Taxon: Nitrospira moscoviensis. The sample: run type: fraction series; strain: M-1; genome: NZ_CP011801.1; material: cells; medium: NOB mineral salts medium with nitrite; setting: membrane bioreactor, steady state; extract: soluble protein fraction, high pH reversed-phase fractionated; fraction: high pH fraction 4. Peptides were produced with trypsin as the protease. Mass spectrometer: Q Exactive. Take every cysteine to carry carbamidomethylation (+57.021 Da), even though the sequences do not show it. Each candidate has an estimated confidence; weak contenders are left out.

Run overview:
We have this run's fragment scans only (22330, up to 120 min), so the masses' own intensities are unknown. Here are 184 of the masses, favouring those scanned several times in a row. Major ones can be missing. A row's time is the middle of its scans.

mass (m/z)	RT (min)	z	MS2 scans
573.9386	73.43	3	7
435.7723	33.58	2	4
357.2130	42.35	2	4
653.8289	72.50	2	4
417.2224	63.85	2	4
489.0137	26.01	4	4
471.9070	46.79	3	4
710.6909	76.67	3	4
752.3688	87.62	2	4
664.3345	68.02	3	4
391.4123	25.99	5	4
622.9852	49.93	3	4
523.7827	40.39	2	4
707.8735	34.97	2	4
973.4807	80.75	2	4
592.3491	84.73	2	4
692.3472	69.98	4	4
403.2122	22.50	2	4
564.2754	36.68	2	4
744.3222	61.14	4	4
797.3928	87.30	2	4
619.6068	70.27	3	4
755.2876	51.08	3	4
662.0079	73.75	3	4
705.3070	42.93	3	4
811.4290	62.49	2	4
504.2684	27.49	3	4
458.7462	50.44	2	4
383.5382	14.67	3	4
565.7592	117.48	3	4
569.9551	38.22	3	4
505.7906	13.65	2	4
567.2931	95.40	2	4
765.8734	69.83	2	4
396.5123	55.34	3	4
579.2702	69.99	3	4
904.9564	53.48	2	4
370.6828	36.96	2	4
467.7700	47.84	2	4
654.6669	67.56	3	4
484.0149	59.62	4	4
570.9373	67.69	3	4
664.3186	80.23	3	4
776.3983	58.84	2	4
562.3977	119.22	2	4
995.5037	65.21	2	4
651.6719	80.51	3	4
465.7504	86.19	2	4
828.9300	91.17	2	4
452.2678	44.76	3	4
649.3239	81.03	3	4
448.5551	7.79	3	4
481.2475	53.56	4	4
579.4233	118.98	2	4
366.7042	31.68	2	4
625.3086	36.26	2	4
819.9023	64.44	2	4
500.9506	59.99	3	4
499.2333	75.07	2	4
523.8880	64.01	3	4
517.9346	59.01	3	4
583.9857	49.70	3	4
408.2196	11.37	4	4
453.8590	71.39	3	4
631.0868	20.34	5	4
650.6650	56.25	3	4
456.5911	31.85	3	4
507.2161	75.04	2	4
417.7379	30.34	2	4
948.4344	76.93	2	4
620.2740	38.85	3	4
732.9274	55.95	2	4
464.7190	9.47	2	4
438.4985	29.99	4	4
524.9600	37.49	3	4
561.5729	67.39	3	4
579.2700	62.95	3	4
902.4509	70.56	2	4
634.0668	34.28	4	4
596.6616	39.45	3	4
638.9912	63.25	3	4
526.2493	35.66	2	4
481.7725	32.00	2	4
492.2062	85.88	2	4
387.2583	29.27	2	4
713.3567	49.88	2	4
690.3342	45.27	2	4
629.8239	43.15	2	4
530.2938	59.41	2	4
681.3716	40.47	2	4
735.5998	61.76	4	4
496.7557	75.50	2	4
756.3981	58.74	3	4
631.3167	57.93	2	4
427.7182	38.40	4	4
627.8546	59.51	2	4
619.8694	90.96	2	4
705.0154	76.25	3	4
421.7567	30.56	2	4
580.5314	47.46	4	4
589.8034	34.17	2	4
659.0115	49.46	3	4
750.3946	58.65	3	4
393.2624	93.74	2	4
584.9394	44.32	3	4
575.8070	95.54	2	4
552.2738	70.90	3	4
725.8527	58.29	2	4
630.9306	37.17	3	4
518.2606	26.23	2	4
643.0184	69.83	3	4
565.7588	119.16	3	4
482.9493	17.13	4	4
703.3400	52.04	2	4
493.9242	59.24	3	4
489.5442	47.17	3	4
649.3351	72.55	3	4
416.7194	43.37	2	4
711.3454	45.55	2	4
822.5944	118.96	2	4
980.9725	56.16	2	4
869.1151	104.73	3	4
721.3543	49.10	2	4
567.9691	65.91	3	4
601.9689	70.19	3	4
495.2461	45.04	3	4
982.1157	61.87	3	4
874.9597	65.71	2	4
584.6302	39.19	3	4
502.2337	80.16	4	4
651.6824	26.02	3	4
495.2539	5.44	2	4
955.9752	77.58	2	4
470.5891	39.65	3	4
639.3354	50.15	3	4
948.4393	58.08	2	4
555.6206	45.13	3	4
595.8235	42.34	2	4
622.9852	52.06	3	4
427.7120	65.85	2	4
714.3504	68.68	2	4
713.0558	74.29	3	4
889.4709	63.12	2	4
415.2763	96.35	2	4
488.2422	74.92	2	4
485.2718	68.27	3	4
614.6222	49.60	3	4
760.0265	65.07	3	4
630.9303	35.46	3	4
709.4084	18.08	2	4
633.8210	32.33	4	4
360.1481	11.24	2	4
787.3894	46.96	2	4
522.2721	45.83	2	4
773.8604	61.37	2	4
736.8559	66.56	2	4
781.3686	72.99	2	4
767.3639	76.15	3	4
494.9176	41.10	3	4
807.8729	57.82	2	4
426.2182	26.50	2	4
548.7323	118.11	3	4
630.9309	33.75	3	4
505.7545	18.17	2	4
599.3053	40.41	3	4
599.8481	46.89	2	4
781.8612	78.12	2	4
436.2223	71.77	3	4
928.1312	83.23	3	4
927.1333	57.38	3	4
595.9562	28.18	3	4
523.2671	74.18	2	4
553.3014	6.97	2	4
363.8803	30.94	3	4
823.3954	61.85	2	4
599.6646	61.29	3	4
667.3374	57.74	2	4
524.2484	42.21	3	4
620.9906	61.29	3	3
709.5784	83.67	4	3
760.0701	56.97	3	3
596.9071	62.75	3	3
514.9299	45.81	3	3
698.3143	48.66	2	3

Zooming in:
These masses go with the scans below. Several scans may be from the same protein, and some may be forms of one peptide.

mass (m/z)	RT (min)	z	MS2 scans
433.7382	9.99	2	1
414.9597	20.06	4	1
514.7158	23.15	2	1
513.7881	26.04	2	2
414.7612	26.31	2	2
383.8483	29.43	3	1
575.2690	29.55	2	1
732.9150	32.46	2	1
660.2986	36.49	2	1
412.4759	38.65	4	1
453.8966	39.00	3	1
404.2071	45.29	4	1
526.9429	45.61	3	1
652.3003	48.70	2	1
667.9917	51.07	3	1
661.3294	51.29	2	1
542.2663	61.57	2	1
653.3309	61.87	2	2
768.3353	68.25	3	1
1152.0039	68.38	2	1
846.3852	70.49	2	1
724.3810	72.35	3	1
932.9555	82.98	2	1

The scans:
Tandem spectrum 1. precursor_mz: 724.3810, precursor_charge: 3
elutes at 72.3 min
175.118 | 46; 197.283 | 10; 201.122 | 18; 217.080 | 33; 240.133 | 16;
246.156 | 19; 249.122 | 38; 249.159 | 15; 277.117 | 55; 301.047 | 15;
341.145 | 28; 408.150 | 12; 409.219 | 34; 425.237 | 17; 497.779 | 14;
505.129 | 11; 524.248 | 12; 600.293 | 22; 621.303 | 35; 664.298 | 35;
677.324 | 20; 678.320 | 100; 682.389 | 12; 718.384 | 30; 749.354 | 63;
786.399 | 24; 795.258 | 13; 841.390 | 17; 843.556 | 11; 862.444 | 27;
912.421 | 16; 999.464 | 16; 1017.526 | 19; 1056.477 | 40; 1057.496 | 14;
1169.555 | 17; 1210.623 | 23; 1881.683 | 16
Assigned peaks: y1 = 175.12; b2 = 217.08; internal AGPD = 341.15; y3 = 409.22; internal PLVD = 425.24; y4 = 524.25; y5 = 621.30; y6 = 678.32; precursor-H2O 3+ = 718.38; y7 = 749.35; b7 = 786.40; y8 = 862.44; b11 = 1210.62
Shortlist: {"SELAQKEPLVDVLAGPDAYR": "99%"}

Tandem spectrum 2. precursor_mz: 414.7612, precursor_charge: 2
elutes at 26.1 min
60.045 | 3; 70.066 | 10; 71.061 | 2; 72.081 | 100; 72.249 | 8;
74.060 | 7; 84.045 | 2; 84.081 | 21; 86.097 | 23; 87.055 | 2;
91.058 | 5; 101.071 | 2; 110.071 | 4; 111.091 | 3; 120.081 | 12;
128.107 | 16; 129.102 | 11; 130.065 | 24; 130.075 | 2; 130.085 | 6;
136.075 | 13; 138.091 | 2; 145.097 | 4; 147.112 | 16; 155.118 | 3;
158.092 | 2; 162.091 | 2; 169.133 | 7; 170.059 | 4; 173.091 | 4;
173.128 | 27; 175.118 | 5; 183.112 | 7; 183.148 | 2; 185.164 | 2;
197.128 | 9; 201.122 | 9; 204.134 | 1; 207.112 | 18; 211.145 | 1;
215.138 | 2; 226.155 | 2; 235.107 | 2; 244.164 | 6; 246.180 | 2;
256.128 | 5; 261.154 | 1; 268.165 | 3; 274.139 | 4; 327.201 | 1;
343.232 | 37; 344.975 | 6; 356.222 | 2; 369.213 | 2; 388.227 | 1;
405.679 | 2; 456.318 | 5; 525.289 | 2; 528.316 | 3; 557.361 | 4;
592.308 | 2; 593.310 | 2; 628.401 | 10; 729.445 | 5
Assigned peaks: immonium P = 70.07; immonium V = 72.08; immonium T = 74.06; immonium K-NH3 = 84.08; immonium L/I = 86.10; y1-H2O = 129.10; y1-NH3 = 130.09; internal TA-CO = 145.10; y1 = 147.11; internal PV-CO = 169.13; internal TA = 173.09; a2 = 173.13; b2-H2O = 183.11; internal LP-CO = 183.15; internal PV = 197.13; b2 = 201.12; internal LP = 211.15; internal TL = 215.14; a3 = 244.16; y2 = 246.18; internal TAT-H2O = 256.13; internal TAT = 274.14; y3 = 343.23; y7-H2O 2+ = 356.22; y4 = 456.32; y5 = 557.36; y6 = 628.40; y7 = 729.45
Shortlist: {"VTATLPVK": "99%"}

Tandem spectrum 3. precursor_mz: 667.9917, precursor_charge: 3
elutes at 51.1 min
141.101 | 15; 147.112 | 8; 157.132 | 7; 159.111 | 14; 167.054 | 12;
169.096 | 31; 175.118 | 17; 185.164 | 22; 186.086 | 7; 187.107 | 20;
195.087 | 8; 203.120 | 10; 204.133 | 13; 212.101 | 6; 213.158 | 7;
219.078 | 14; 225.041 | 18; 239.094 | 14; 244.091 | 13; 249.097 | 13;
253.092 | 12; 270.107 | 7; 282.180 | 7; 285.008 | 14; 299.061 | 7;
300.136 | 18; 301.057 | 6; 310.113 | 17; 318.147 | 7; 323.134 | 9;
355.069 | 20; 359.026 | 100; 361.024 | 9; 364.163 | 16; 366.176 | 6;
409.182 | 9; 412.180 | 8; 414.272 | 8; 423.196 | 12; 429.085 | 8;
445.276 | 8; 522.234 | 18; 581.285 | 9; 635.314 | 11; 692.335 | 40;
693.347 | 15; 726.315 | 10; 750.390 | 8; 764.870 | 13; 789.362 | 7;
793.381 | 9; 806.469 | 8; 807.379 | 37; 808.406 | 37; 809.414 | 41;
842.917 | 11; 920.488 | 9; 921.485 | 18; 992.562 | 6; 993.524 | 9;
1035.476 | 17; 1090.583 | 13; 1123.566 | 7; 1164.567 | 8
Assigned peaks: y1 = 147.11; a2 = 159.11; b2-H2O = 169.10; b2 = 187.11; y2 = 204.13; b3-H2O = 300.14; internal GHD = 310.11; b3 = 318.15; y3 = 364.16; internal HDL = 366.18; internal VGHD = 409.18; internal GHDL = 423.20; y5 = 522.23; y6 = 635.31; y7 = 692.34; b7 = 726.32; y14 2+ = 764.87; y15 2+ = 793.38; y16 2+ = 842.92; y10 = 1035.48
Shortlist: {"VSMVGHDLKLDN[+0.9840]GIGTCGK": "95%"}

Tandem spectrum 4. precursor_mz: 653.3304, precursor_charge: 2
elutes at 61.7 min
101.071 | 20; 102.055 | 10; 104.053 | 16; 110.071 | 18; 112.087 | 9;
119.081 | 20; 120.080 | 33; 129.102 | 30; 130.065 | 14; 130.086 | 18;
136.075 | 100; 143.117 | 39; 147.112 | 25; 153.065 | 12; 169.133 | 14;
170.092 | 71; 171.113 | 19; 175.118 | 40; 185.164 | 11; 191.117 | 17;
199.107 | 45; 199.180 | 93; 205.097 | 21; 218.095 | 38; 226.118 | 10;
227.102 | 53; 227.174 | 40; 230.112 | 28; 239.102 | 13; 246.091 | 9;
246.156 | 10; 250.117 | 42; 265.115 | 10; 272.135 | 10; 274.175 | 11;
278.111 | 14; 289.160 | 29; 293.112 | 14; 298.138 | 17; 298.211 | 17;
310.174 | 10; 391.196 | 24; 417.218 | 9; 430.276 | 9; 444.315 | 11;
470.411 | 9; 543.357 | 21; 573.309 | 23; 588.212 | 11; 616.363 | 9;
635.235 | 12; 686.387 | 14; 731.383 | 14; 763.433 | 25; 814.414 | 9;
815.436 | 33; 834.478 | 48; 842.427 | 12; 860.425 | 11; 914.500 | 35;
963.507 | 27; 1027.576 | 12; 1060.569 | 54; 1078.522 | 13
Assigned peaks: immonium E = 102.06; immonium M = 104.05; immonium R-NH3 = 112.09; immonium Y = 136.08; y1 = 175.12; a2 = 218.10; b2 = 246.09; y2 = 246.16; internal PEA = 298.14; internal LAL = 298.21; y4 = 430.28; y5 = 543.36; y7 = 763.43; y8 = 834.48; y9 = 963.51; y10 = 1060.57
Shortlist: {"NMPEAGYLALAR": "99%"}

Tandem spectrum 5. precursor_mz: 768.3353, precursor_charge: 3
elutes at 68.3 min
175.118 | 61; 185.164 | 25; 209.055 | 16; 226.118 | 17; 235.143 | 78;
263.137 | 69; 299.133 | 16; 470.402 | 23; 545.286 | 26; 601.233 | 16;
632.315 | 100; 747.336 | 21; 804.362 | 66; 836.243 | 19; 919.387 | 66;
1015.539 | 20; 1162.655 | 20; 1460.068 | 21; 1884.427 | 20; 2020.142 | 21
Assigned peaks: y1 = 175.12; a2 = 235.14; b2 = 263.14; y5 = 545.29; y6 = 632.32; y7 = 747.34; y8 = 804.36; y9 = 919.39
Shortlist: {"YVLVDGQGNYGSMDGDSPAAMR": "90%"}

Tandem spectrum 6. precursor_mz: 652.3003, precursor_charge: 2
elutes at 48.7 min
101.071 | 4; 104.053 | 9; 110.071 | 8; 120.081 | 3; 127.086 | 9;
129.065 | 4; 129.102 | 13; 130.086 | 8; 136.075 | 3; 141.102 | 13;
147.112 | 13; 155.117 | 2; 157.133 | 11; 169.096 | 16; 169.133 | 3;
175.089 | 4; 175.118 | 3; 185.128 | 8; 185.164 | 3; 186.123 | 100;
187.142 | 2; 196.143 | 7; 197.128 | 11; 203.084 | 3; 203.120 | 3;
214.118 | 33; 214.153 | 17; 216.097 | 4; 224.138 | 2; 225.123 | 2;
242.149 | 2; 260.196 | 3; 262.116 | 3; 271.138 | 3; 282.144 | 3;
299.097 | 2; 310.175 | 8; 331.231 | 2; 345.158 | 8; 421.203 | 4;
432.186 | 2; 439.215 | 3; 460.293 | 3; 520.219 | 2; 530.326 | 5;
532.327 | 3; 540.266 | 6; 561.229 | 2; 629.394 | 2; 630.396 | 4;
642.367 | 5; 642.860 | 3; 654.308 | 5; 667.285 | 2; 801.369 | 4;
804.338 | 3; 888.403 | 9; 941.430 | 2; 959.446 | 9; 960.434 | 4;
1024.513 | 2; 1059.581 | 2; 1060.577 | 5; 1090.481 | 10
Assigned peaks: immonium M = 104.05; immonium F = 120.08; y1-H2O = 129.10; y1-NH3 = 130.09; immonium Y = 136.08; y1 = 147.11; internal MA-CO = 175.09; a2 = 186.12; internal MA = 203.08; b2 = 214.12; internal NT = 216.10; internal FN = 262.12; y2 = 310.18; b3 = 345.16; y3-H2O = 421.20; y3 = 439.22; y4 = 540.27; y5 = 654.31; y6 = 801.37; y7 = 888.40; y8-H2O = 941.43; y8 = 959.45; y9 = 1090.48
Shortlist: {"NVMASFNTEYK": "99%"}

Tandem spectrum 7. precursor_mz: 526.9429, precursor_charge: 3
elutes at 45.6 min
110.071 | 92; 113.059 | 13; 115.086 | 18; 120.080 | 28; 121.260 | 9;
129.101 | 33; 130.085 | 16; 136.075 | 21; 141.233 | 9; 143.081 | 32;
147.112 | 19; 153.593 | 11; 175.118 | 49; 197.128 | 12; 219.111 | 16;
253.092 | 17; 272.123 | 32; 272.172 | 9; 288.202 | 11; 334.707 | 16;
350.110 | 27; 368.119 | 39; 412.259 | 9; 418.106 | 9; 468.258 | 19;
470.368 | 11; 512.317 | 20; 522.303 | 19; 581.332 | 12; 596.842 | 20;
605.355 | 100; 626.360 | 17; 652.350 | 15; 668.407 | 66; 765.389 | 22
Assigned peaks: immonium F = 120.08; y1 = 175.12; y2 = 288.20; b4 = 512.32; y4 = 522.30; b5 = 626.36; y6 = 765.39
Shortlist: {"RLLENTSNESFLR": "95%"}

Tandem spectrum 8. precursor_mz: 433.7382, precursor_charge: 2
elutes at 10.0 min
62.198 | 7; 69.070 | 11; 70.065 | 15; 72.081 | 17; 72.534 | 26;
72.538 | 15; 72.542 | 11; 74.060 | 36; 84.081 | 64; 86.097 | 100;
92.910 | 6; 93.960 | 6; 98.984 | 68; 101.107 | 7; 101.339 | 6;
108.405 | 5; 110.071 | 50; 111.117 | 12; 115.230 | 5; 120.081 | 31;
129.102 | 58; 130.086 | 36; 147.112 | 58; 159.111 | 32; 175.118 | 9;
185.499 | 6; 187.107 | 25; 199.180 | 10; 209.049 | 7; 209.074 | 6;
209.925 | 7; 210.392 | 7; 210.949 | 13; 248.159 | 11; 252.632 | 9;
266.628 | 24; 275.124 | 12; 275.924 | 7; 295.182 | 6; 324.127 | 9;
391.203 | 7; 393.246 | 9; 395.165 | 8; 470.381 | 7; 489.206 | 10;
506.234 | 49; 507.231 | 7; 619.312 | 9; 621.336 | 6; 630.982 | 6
Assigned peaks: immonium T = 74.06; immonium K-NH3 = 84.08; immonium L/I = 86.10; immonium K = 101.11; y1-H2O = 129.10; y1-NH3 = 130.09; y1 = 147.11; y2 = 248.16; b3 = 391.20; b4-NH3 = 489.21; b4 = 506.23; b5 = 619.31; y5-H2O = 621.34
Shortlist: {"RAYDLTK": "95%"}

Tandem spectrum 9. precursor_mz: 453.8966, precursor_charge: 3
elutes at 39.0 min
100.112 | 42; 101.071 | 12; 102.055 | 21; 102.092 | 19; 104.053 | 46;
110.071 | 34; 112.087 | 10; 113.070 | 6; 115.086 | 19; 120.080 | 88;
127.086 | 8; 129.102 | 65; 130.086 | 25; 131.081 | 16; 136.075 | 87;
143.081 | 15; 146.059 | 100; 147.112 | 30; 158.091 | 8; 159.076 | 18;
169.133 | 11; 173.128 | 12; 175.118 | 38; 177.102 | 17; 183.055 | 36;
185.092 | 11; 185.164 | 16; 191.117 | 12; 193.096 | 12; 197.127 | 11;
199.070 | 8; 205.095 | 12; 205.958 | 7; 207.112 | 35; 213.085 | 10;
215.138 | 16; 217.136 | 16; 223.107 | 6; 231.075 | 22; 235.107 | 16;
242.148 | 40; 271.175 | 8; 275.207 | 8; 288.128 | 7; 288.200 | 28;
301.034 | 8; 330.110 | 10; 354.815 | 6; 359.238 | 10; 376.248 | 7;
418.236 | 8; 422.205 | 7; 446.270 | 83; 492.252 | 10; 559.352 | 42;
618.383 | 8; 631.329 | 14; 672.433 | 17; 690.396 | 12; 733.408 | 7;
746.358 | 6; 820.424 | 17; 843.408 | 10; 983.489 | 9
Assigned peaks: immonium E = 102.06; immonium F = 120.08; y1-H2O = 129.10; y1-NH3 = 130.09; a2 = 131.08; immonium Y = 136.08; y1 = 147.11; b2 = 159.08; y2 = 275.21; y8 2+ = 492.25; y5 = 618.38; y6 = 733.41; y8 = 983.49
Shortlist: {"TGFAYSDELTKK": "99%"}

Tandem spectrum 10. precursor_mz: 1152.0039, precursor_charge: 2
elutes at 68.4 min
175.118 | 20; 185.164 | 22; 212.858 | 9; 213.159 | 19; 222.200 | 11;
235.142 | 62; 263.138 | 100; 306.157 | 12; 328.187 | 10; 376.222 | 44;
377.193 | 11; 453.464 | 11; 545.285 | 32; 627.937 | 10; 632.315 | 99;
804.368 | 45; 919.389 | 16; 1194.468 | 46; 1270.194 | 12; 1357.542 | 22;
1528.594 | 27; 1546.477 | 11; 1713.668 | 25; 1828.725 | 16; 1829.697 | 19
The same neutral mass as scan 5, in a different charge state and at about the same time. Recurring here: that scan's b2, y1, y5, y6, y8 and y9.
Assigned peaks: y1 = 175.12; internal VL-CO = 185.16; internal VL = 213.16; a2 = 235.14; b2 = 263.14; y2 = 306.16; internal LVD = 328.19; b3 = 376.22; y3 = 377.19; y5 = 545.29; y6 = 632.32; y8 = 804.37; y9 = 919.39; y12 = 1194.47; y13 = 1357.54; y15 = 1528.59; y17 = 1713.67; y18 = 1828.73
Shortlist: {"YVLVDGQGNYGSMDGDSPAAMR": "99%"}

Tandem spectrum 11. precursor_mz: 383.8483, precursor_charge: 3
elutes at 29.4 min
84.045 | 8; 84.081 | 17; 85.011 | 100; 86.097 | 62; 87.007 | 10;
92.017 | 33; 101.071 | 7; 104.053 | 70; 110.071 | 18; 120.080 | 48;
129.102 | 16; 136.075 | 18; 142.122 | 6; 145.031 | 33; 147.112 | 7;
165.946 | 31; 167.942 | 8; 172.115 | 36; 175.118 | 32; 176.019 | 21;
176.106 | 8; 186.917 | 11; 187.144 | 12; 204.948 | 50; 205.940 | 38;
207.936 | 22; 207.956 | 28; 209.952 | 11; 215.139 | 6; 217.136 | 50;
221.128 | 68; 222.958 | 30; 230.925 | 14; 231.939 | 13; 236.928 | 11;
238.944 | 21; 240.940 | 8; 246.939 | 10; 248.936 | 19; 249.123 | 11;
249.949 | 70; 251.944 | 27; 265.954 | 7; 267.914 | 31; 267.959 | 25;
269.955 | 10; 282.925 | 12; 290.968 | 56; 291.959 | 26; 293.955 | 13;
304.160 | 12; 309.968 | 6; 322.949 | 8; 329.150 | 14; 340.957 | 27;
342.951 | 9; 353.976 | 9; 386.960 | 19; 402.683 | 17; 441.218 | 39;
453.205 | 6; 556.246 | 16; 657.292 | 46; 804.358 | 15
Assigned peaks: immonium E-H2O = 84.05; immonium L/I = 86.10; immonium M = 104.05; immonium H = 110.07; immonium F = 120.08; y1 = 175.12; a2 = 217.14; y2 = 304.16; y5 2+ = 329.15; y6 2+ = 402.68; y3 = 441.22; y7 2+ = 453.21; y4 = 556.25; y5 = 657.29; y6 = 804.36
Shortlist: {"MLTFTDHER": "99%"}

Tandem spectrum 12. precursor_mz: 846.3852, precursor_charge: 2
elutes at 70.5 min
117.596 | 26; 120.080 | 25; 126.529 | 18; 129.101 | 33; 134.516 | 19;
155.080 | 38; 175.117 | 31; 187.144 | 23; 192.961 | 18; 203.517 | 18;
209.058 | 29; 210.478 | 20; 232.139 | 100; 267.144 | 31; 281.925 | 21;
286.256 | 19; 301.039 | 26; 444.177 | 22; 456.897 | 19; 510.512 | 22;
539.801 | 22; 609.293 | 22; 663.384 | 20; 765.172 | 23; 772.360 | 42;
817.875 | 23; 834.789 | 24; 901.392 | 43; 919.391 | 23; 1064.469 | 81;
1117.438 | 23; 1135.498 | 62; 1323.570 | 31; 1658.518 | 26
Assigned peaks: internal GP = 155.08; y1 = 175.12; a2 = 187.14; y2 = 232.14; y5 = 609.29; y6 = 772.36; y7 = 901.39; y8 = 1064.47; y9 = 1135.50; y11 = 1323.57
Shortlist: {"ITGPGMAYEYVYDGR": "99%"}

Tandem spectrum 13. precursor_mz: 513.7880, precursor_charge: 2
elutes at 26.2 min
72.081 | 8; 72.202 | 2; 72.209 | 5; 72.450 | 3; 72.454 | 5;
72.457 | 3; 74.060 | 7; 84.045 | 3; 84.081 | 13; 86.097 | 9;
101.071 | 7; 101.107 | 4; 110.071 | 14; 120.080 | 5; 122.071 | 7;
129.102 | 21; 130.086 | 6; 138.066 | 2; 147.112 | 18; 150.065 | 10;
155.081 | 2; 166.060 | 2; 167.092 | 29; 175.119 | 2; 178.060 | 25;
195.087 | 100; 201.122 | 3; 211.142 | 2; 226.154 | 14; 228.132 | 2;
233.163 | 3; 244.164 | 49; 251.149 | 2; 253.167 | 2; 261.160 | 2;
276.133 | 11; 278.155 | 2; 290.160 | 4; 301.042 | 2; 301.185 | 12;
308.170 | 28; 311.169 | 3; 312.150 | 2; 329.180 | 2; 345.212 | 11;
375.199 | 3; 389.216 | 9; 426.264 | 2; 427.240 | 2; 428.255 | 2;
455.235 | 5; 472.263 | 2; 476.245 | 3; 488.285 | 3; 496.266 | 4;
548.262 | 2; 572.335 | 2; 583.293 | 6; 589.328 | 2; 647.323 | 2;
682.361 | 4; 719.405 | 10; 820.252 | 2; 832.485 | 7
Assigned peaks: immonium V = 72.08; immonium T = 74.06; immonium Q-NH3 = 84.05; immonium K-NH3 = 84.08; immonium L/I = 86.10; immonium Q = 101.07; immonium K = 101.11; immonium H = 110.07; immonium F = 120.08; y1-H2O = 129.10; y1-NH3 = 130.09; y1 = 147.11; a2 = 167.09; b2 = 195.09; internal VT = 201.12; y2-H2O = 226.15; internal QV = 228.13; internal LF-CO = 233.16; y2 = 244.16; internal HL = 251.15; internal LF = 261.16; internal FQ = 276.13; y5-NH3 2+ = 278.16; b3-H2O = 290.16; b3 = 308.17; internal QVT-H2O = 311.17; internal QVT = 329.18; y3 = 345.21; internal FQV = 375.20; internal LFQ = 389.22; y4-H2O = 426.26; a4 = 427.24; b4 = 455.24; internal FQVT = 476.25; internal LFQV = 488.29; y5 = 572.34; b5 = 583.29; b6 = 682.36; y6 = 719.41; y7 = 832.49
Shortlist: {"GHLFQVTPK": "99%"}

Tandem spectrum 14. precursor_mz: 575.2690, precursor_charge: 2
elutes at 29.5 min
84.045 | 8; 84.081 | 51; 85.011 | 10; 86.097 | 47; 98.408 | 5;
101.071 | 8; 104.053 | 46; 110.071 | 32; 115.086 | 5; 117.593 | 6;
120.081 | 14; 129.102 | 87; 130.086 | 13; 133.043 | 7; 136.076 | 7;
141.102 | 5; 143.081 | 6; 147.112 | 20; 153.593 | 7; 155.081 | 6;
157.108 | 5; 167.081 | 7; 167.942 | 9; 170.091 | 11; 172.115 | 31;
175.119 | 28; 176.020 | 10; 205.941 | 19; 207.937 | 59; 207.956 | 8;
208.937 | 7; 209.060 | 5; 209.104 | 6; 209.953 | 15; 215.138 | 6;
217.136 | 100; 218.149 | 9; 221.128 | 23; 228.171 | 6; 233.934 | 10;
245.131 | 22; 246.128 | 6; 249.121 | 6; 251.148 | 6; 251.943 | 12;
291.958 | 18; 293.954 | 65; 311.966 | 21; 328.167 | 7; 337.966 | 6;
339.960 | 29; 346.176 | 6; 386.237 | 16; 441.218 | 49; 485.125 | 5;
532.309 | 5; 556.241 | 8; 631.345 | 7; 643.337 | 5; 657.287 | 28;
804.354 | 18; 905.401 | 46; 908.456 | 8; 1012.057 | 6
Same neutral mass as scan 11, at another charge and at about the same time. Shared peaks include that scan's y1, y3, y4, y5 and y6.
Assigned peaks: immonium E-H2O = 84.05; immonium L/I = 86.10; immonium M = 104.05; immonium H = 110.07; immonium F = 120.08; y1-H2O = 157.11; y1 = 175.12; a2 = 217.14; b2 = 245.13; b3-H2O = 328.17; b3 = 346.18; y3 = 441.22; y4 = 556.24; y5 = 657.29; y6 = 804.35; y7 = 905.40
Shortlist: {"MLTFTDHER": "99%"}

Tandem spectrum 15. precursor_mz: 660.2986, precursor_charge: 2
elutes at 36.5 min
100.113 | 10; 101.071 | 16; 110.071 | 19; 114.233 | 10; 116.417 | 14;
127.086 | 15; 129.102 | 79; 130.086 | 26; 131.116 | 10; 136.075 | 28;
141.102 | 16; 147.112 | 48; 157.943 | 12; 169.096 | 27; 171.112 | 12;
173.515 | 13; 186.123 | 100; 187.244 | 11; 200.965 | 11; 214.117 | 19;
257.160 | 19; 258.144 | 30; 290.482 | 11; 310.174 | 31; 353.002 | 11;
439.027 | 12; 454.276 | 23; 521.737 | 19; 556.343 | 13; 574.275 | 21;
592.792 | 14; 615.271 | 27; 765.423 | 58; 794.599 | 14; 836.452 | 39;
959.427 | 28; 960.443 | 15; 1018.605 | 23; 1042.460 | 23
Against scan 6, this peptide measures about 16.00 Da heavier. Recurring here: that scan's b2, y1 and y2.
Assigned peaks: y1-H2O = 129.10; y1-NH3 = 130.09; immonium Y = 136.08; y1 = 147.11; a2 = 186.12; b2 = 214.12; y2 = 310.17
Shortlist: {"NVM[+15.9949]ASFNTEYK": "90%"}

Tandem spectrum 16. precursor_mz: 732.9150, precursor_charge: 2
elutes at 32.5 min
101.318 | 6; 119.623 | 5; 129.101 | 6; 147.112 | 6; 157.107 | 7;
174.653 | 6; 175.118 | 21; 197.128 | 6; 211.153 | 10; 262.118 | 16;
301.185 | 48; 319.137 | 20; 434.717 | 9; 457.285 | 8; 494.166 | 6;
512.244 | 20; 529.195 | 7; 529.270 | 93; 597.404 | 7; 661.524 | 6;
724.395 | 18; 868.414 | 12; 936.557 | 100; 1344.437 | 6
Assigned peaks: y1-H2O = 157.11; y1 = 175.12; internal PV = 197.13; b8 2+ = 434.72; b5-NH3 = 512.24; b5 = 529.27; y5 = 597.40; precursor-NH3 2+ = 724.40; b8 = 868.41; y8 = 936.56
Shortlist: {"RVTGDPNQPVLLR": "90%"}

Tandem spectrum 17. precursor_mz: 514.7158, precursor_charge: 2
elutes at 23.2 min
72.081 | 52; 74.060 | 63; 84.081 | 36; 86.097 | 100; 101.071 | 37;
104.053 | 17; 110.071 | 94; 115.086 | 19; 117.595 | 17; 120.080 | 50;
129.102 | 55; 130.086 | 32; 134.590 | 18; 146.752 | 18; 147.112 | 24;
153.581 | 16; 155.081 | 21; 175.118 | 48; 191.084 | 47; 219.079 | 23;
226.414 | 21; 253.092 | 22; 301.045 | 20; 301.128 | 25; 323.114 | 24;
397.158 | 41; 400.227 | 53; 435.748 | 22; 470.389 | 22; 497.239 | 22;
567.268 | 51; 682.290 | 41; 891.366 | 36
Assigned peaks: immonium Q = 101.07; immonium M = 104.05; immonium F = 120.08; b2-CH4SO = 155.08; y1 = 175.12; a2 = 191.08; b2 = 219.08; y4 = 567.27; y5 = 682.29
Shortlist: {"M[+15.9949]AQDFNMR": "99%"}

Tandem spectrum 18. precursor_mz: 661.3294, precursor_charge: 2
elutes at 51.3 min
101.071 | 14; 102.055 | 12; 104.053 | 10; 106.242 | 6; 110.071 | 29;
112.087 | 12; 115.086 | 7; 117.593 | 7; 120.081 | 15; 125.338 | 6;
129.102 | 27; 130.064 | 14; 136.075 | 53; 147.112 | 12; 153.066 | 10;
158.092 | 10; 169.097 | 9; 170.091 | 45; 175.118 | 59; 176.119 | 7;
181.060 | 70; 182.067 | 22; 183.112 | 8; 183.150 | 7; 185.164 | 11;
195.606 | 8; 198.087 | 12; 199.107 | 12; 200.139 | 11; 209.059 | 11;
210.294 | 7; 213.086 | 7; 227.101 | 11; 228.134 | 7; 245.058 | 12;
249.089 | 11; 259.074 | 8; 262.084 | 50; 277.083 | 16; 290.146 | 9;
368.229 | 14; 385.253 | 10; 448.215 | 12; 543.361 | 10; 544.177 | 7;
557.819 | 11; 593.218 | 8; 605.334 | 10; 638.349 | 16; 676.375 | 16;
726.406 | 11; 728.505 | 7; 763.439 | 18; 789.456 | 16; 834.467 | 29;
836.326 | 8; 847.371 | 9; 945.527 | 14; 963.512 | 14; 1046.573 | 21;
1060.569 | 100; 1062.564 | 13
Compared with scan 4, this peptide measures about 16.00 Da heavier. Recurring here: scan 4's y1, y5, y7, y8, y9 and y10. Shifted by that mass: that scan's b2 to 262.08.
Assigned peaks: immonium E = 102.06; immonium M = 104.05; immonium R-NH3 = 112.09; immonium Y = 136.08; y1-NH3 = 158.09; y1 = 175.12; b2-CH4SO = 198.09; b2-NH3 = 245.06; b2 = 262.08; y5 = 543.36; y7 = 763.44; y8 = 834.47; y9-H2O = 945.53; y9 = 963.51; y10 = 1060.57
Shortlist: {"NM[+15.9949]PEAGYLALAR": "99%"}
Another precursor seems to contribute: M[+15.9949]ETGVIAGYPLR/2 at m/z 661.84, with b2 = 277.08; y3 = 385.25; y5 = 605.33; y6 = 676.38; y7 = 789.46

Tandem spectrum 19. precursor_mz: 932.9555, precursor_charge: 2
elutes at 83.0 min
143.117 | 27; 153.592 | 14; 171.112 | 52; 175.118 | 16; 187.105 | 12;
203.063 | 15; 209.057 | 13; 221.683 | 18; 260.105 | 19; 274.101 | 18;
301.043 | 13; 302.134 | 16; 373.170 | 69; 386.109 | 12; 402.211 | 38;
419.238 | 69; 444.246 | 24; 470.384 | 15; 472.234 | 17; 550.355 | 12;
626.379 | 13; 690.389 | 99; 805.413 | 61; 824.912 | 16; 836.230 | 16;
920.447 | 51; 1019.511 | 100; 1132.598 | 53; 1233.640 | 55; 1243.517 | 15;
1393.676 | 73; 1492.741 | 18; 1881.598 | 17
Assigned peaks: a2 = 143.12; b2 = 171.11; y1 = 175.12; internal VC = 260.11; internal ASD = 274.10; internal SDV = 302.13; b4 = 373.17; y3-NH3 = 402.21; y3 = 419.24; a5 = 444.25; b5 = 472.23; y6 = 690.39; y7 = 805.41; y8 = 920.45; y9 = 1019.51; y10 = 1132.60; y11 = 1233.64; y12 = 1393.68; y13 = 1492.74
Shortlist: {"VASDVCTIVDDGTLPFR": "99%"}

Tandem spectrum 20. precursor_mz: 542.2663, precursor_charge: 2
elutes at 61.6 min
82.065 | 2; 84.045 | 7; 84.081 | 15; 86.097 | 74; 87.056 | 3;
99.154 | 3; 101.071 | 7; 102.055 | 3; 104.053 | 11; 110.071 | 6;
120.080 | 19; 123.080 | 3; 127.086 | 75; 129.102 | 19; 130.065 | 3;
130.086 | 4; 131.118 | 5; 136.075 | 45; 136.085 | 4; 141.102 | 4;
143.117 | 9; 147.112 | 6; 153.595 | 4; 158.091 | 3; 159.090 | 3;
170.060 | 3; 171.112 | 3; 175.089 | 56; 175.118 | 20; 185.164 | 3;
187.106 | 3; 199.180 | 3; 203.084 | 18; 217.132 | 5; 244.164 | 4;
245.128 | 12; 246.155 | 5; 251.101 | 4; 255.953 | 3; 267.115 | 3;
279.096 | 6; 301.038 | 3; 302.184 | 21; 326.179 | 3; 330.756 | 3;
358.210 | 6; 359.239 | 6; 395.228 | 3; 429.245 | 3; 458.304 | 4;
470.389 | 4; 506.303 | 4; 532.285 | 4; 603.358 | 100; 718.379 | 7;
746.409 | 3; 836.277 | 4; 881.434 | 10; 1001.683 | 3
Assigned peaks: immonium L/I = 86.10; immonium M = 104.05; immonium F = 120.08; immonium Y = 136.08; y1-NH3 = 158.09; a2 = 175.09; y1 = 175.12; b2 = 203.08; internal PF-CO = 217.13; internal PF = 245.13; y2 = 246.16; internal YD-CO = 251.10; internal YD = 279.10; y5 2+ = 302.18; internal PFI = 358.21; y3 = 359.24; internal PFIA = 429.25; y4 = 506.30; y5 = 603.36; y6 = 718.38
Shortlist: {"AMYDPFIAR": "99%"}

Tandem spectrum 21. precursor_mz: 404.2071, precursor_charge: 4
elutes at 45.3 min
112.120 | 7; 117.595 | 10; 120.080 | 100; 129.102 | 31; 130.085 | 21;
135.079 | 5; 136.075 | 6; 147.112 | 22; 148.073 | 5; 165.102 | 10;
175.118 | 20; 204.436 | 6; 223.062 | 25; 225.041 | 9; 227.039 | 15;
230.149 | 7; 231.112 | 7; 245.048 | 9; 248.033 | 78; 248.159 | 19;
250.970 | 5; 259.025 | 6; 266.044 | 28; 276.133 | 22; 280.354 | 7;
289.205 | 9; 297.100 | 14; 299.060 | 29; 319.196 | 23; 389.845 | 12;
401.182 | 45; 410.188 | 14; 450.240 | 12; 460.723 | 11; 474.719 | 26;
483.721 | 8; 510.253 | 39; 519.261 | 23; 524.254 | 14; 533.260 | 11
Assigned peaks: immonium F = 120.08; y1-H2O = 129.10; y1-NH3 = 130.09; y1 = 147.11; y2-H2O = 230.15; y2 = 248.16; y3 = 319.20; b6-H2O 2+ = 401.18; b6 2+ = 410.19; y4 = 450.24; b7-H2O 2+ = 474.72; b7 2+ = 483.72; b8-H2O 2+ = 524.25; b8 2+ = 533.26
Shortlist: {"EFRDDRFVVMATK": "99%"}

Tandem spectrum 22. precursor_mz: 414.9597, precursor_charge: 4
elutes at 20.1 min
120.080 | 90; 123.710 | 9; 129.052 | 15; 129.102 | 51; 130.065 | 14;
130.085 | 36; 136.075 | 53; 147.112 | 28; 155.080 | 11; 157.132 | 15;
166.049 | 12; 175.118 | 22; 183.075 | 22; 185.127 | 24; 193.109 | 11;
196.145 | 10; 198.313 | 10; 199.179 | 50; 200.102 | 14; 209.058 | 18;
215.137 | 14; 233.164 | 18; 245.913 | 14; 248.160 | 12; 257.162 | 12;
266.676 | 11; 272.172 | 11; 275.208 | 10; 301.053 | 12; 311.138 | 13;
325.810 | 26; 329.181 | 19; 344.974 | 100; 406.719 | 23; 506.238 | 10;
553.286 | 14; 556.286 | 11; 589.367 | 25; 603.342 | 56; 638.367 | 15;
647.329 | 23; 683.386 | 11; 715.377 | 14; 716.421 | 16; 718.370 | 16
Assigned peaks: immonium F = 120.08; y1-H2O = 129.10; y1-NH3 = 130.09; immonium Y = 136.08; y1 = 147.11; b2-NH3 = 183.08; b2 = 200.10; y2 = 248.16; b3-NH3 = 311.14; y9 2+ = 556.29; y6 = 683.39
Shortlist: {"AQQAFYQHGLQHTK": "90%"}

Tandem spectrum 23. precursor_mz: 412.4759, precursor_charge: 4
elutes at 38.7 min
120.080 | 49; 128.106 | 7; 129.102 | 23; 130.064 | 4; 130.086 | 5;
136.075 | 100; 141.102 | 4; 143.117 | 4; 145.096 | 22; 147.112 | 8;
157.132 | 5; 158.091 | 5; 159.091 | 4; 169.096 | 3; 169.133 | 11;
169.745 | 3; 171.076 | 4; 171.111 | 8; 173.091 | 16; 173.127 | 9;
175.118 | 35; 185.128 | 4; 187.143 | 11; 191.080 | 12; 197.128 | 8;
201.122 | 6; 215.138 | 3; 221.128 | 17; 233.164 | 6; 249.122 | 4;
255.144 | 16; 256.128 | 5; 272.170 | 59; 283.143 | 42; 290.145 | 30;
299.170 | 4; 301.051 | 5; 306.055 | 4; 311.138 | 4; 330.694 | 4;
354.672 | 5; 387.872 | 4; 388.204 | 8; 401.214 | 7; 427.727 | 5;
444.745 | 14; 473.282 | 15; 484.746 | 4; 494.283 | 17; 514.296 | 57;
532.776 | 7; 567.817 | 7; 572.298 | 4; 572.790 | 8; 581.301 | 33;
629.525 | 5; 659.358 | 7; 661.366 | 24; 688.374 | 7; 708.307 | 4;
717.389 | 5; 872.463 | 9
Assigned peaks: immonium F = 120.08; y1-NH3 = 158.09; a2 = 173.13; y1 = 175.12; b2 = 201.12; y2 = 290.15; y5 2+ = 354.67; y9 3+ = 387.87; y8 2+ = 532.78; y9-H2O 2+ = 572.30; y9-NH3 2+ = 572.79; y9 2+ = 581.30; y11 2+ = 688.37
Shortlist: {"VTATLPVKEFRDDR": "99%"}

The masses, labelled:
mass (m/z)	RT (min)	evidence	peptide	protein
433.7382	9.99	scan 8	RAYDLTK	Uncharacterized protein (A0A0K2GCG4)
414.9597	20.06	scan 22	AQQAFYQHGLQHTK	TPM domain-containing protein (A0A0K2GJI0)
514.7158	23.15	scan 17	M[+15.9949]AQDFNMR	gyrA
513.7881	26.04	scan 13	GHLFQVTPK	Uncharacterized protein (A0A0K2GCG4)
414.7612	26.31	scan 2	VTATLPVK	gyrA
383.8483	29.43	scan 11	MLTFTDHER	TPM domain-containing protein (A0A0K2GJI0)
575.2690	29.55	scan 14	MLTFTDHER	TPM domain-containing protein (A0A0K2GJI0)
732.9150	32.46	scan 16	RVTGDPNQPVLLR	HTH luxR-type domain-containing protein (A0A0K2GFT1)
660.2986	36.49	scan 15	NVM[+15.9949]ASFNTEYK	tldD
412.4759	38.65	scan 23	VTATLPVKEFRDDR	gyrA
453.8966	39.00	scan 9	TGFAYSDELTKK	tldD
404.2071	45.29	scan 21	EFRDDRFVVMATK	gyrA
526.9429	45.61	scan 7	RLLENTSNESFLR	putA
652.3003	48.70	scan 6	NVMASFNTEYK	tldD
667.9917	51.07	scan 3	VSMVGHDLKLDN[+0.9840]GIGTCGK	tldD
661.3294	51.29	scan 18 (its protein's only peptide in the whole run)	NM[+15.9949]PEAGYLALAR	DsrE family protein (A0A0K2GKS7) (rests on one peptide)
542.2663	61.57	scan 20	AMYDPFIAR	putA
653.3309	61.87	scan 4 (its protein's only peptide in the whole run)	NMPEAGYLALAR	DsrE family protein (A0A0K2GKS7) (rests on one peptide)
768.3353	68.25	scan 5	YVLVDGQGNYGSMDGDSPAAMR	gyrA
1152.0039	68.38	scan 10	YVLVDGQGNYGSMDGDSPAAMR	gyrA
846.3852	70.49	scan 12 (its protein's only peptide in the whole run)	ITGPGMAYEYVYDGR	Putative Radical SAM protein (A0A0K2G7C2) (rests on one peptide)
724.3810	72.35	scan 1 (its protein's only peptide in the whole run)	SELAQKEPLVDVLAGPDAYR	miaB (rests on one peptide)
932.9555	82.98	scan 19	VASDVCTIVDDGTLPFR	tldD

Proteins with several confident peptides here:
- Scans 2, 5, 10, 17, 21 and 23: 5 peptides of DNA gyrase subunit A (gyrA, A0A0K2G694). These scans cover residues 91-120 and 597-617 of its 824 residues.
- Scans 3, 6, 9, 15 and 19: 4 peptides of Putative peptidase (tldD, A0A0K2GAC9). These scans cover residues 90-101, 170-180, 301-317 and 450-468 of its 494 residues.
- Scans 7 and 20: 2 peptides of Bifunctional protein PutA (putA, A0A0K2GCA8). These scans cover residues 437-449 and 807-815 of its 999 residues.
- Scans 8 and 13: 2 peptides of Uncharacterized protein (NITMOv2_2235, A0A0K2GCG4). These scans cover residues 64-70 and 109-117 of its 141 residues.
- Scans 11, 14 and 22: 2 peptides of TPM domain-containing protein (NITMOv2_4638, A0A0K2GJI0). These scans cover residues 1-9 and 115-128 of its 215 residues.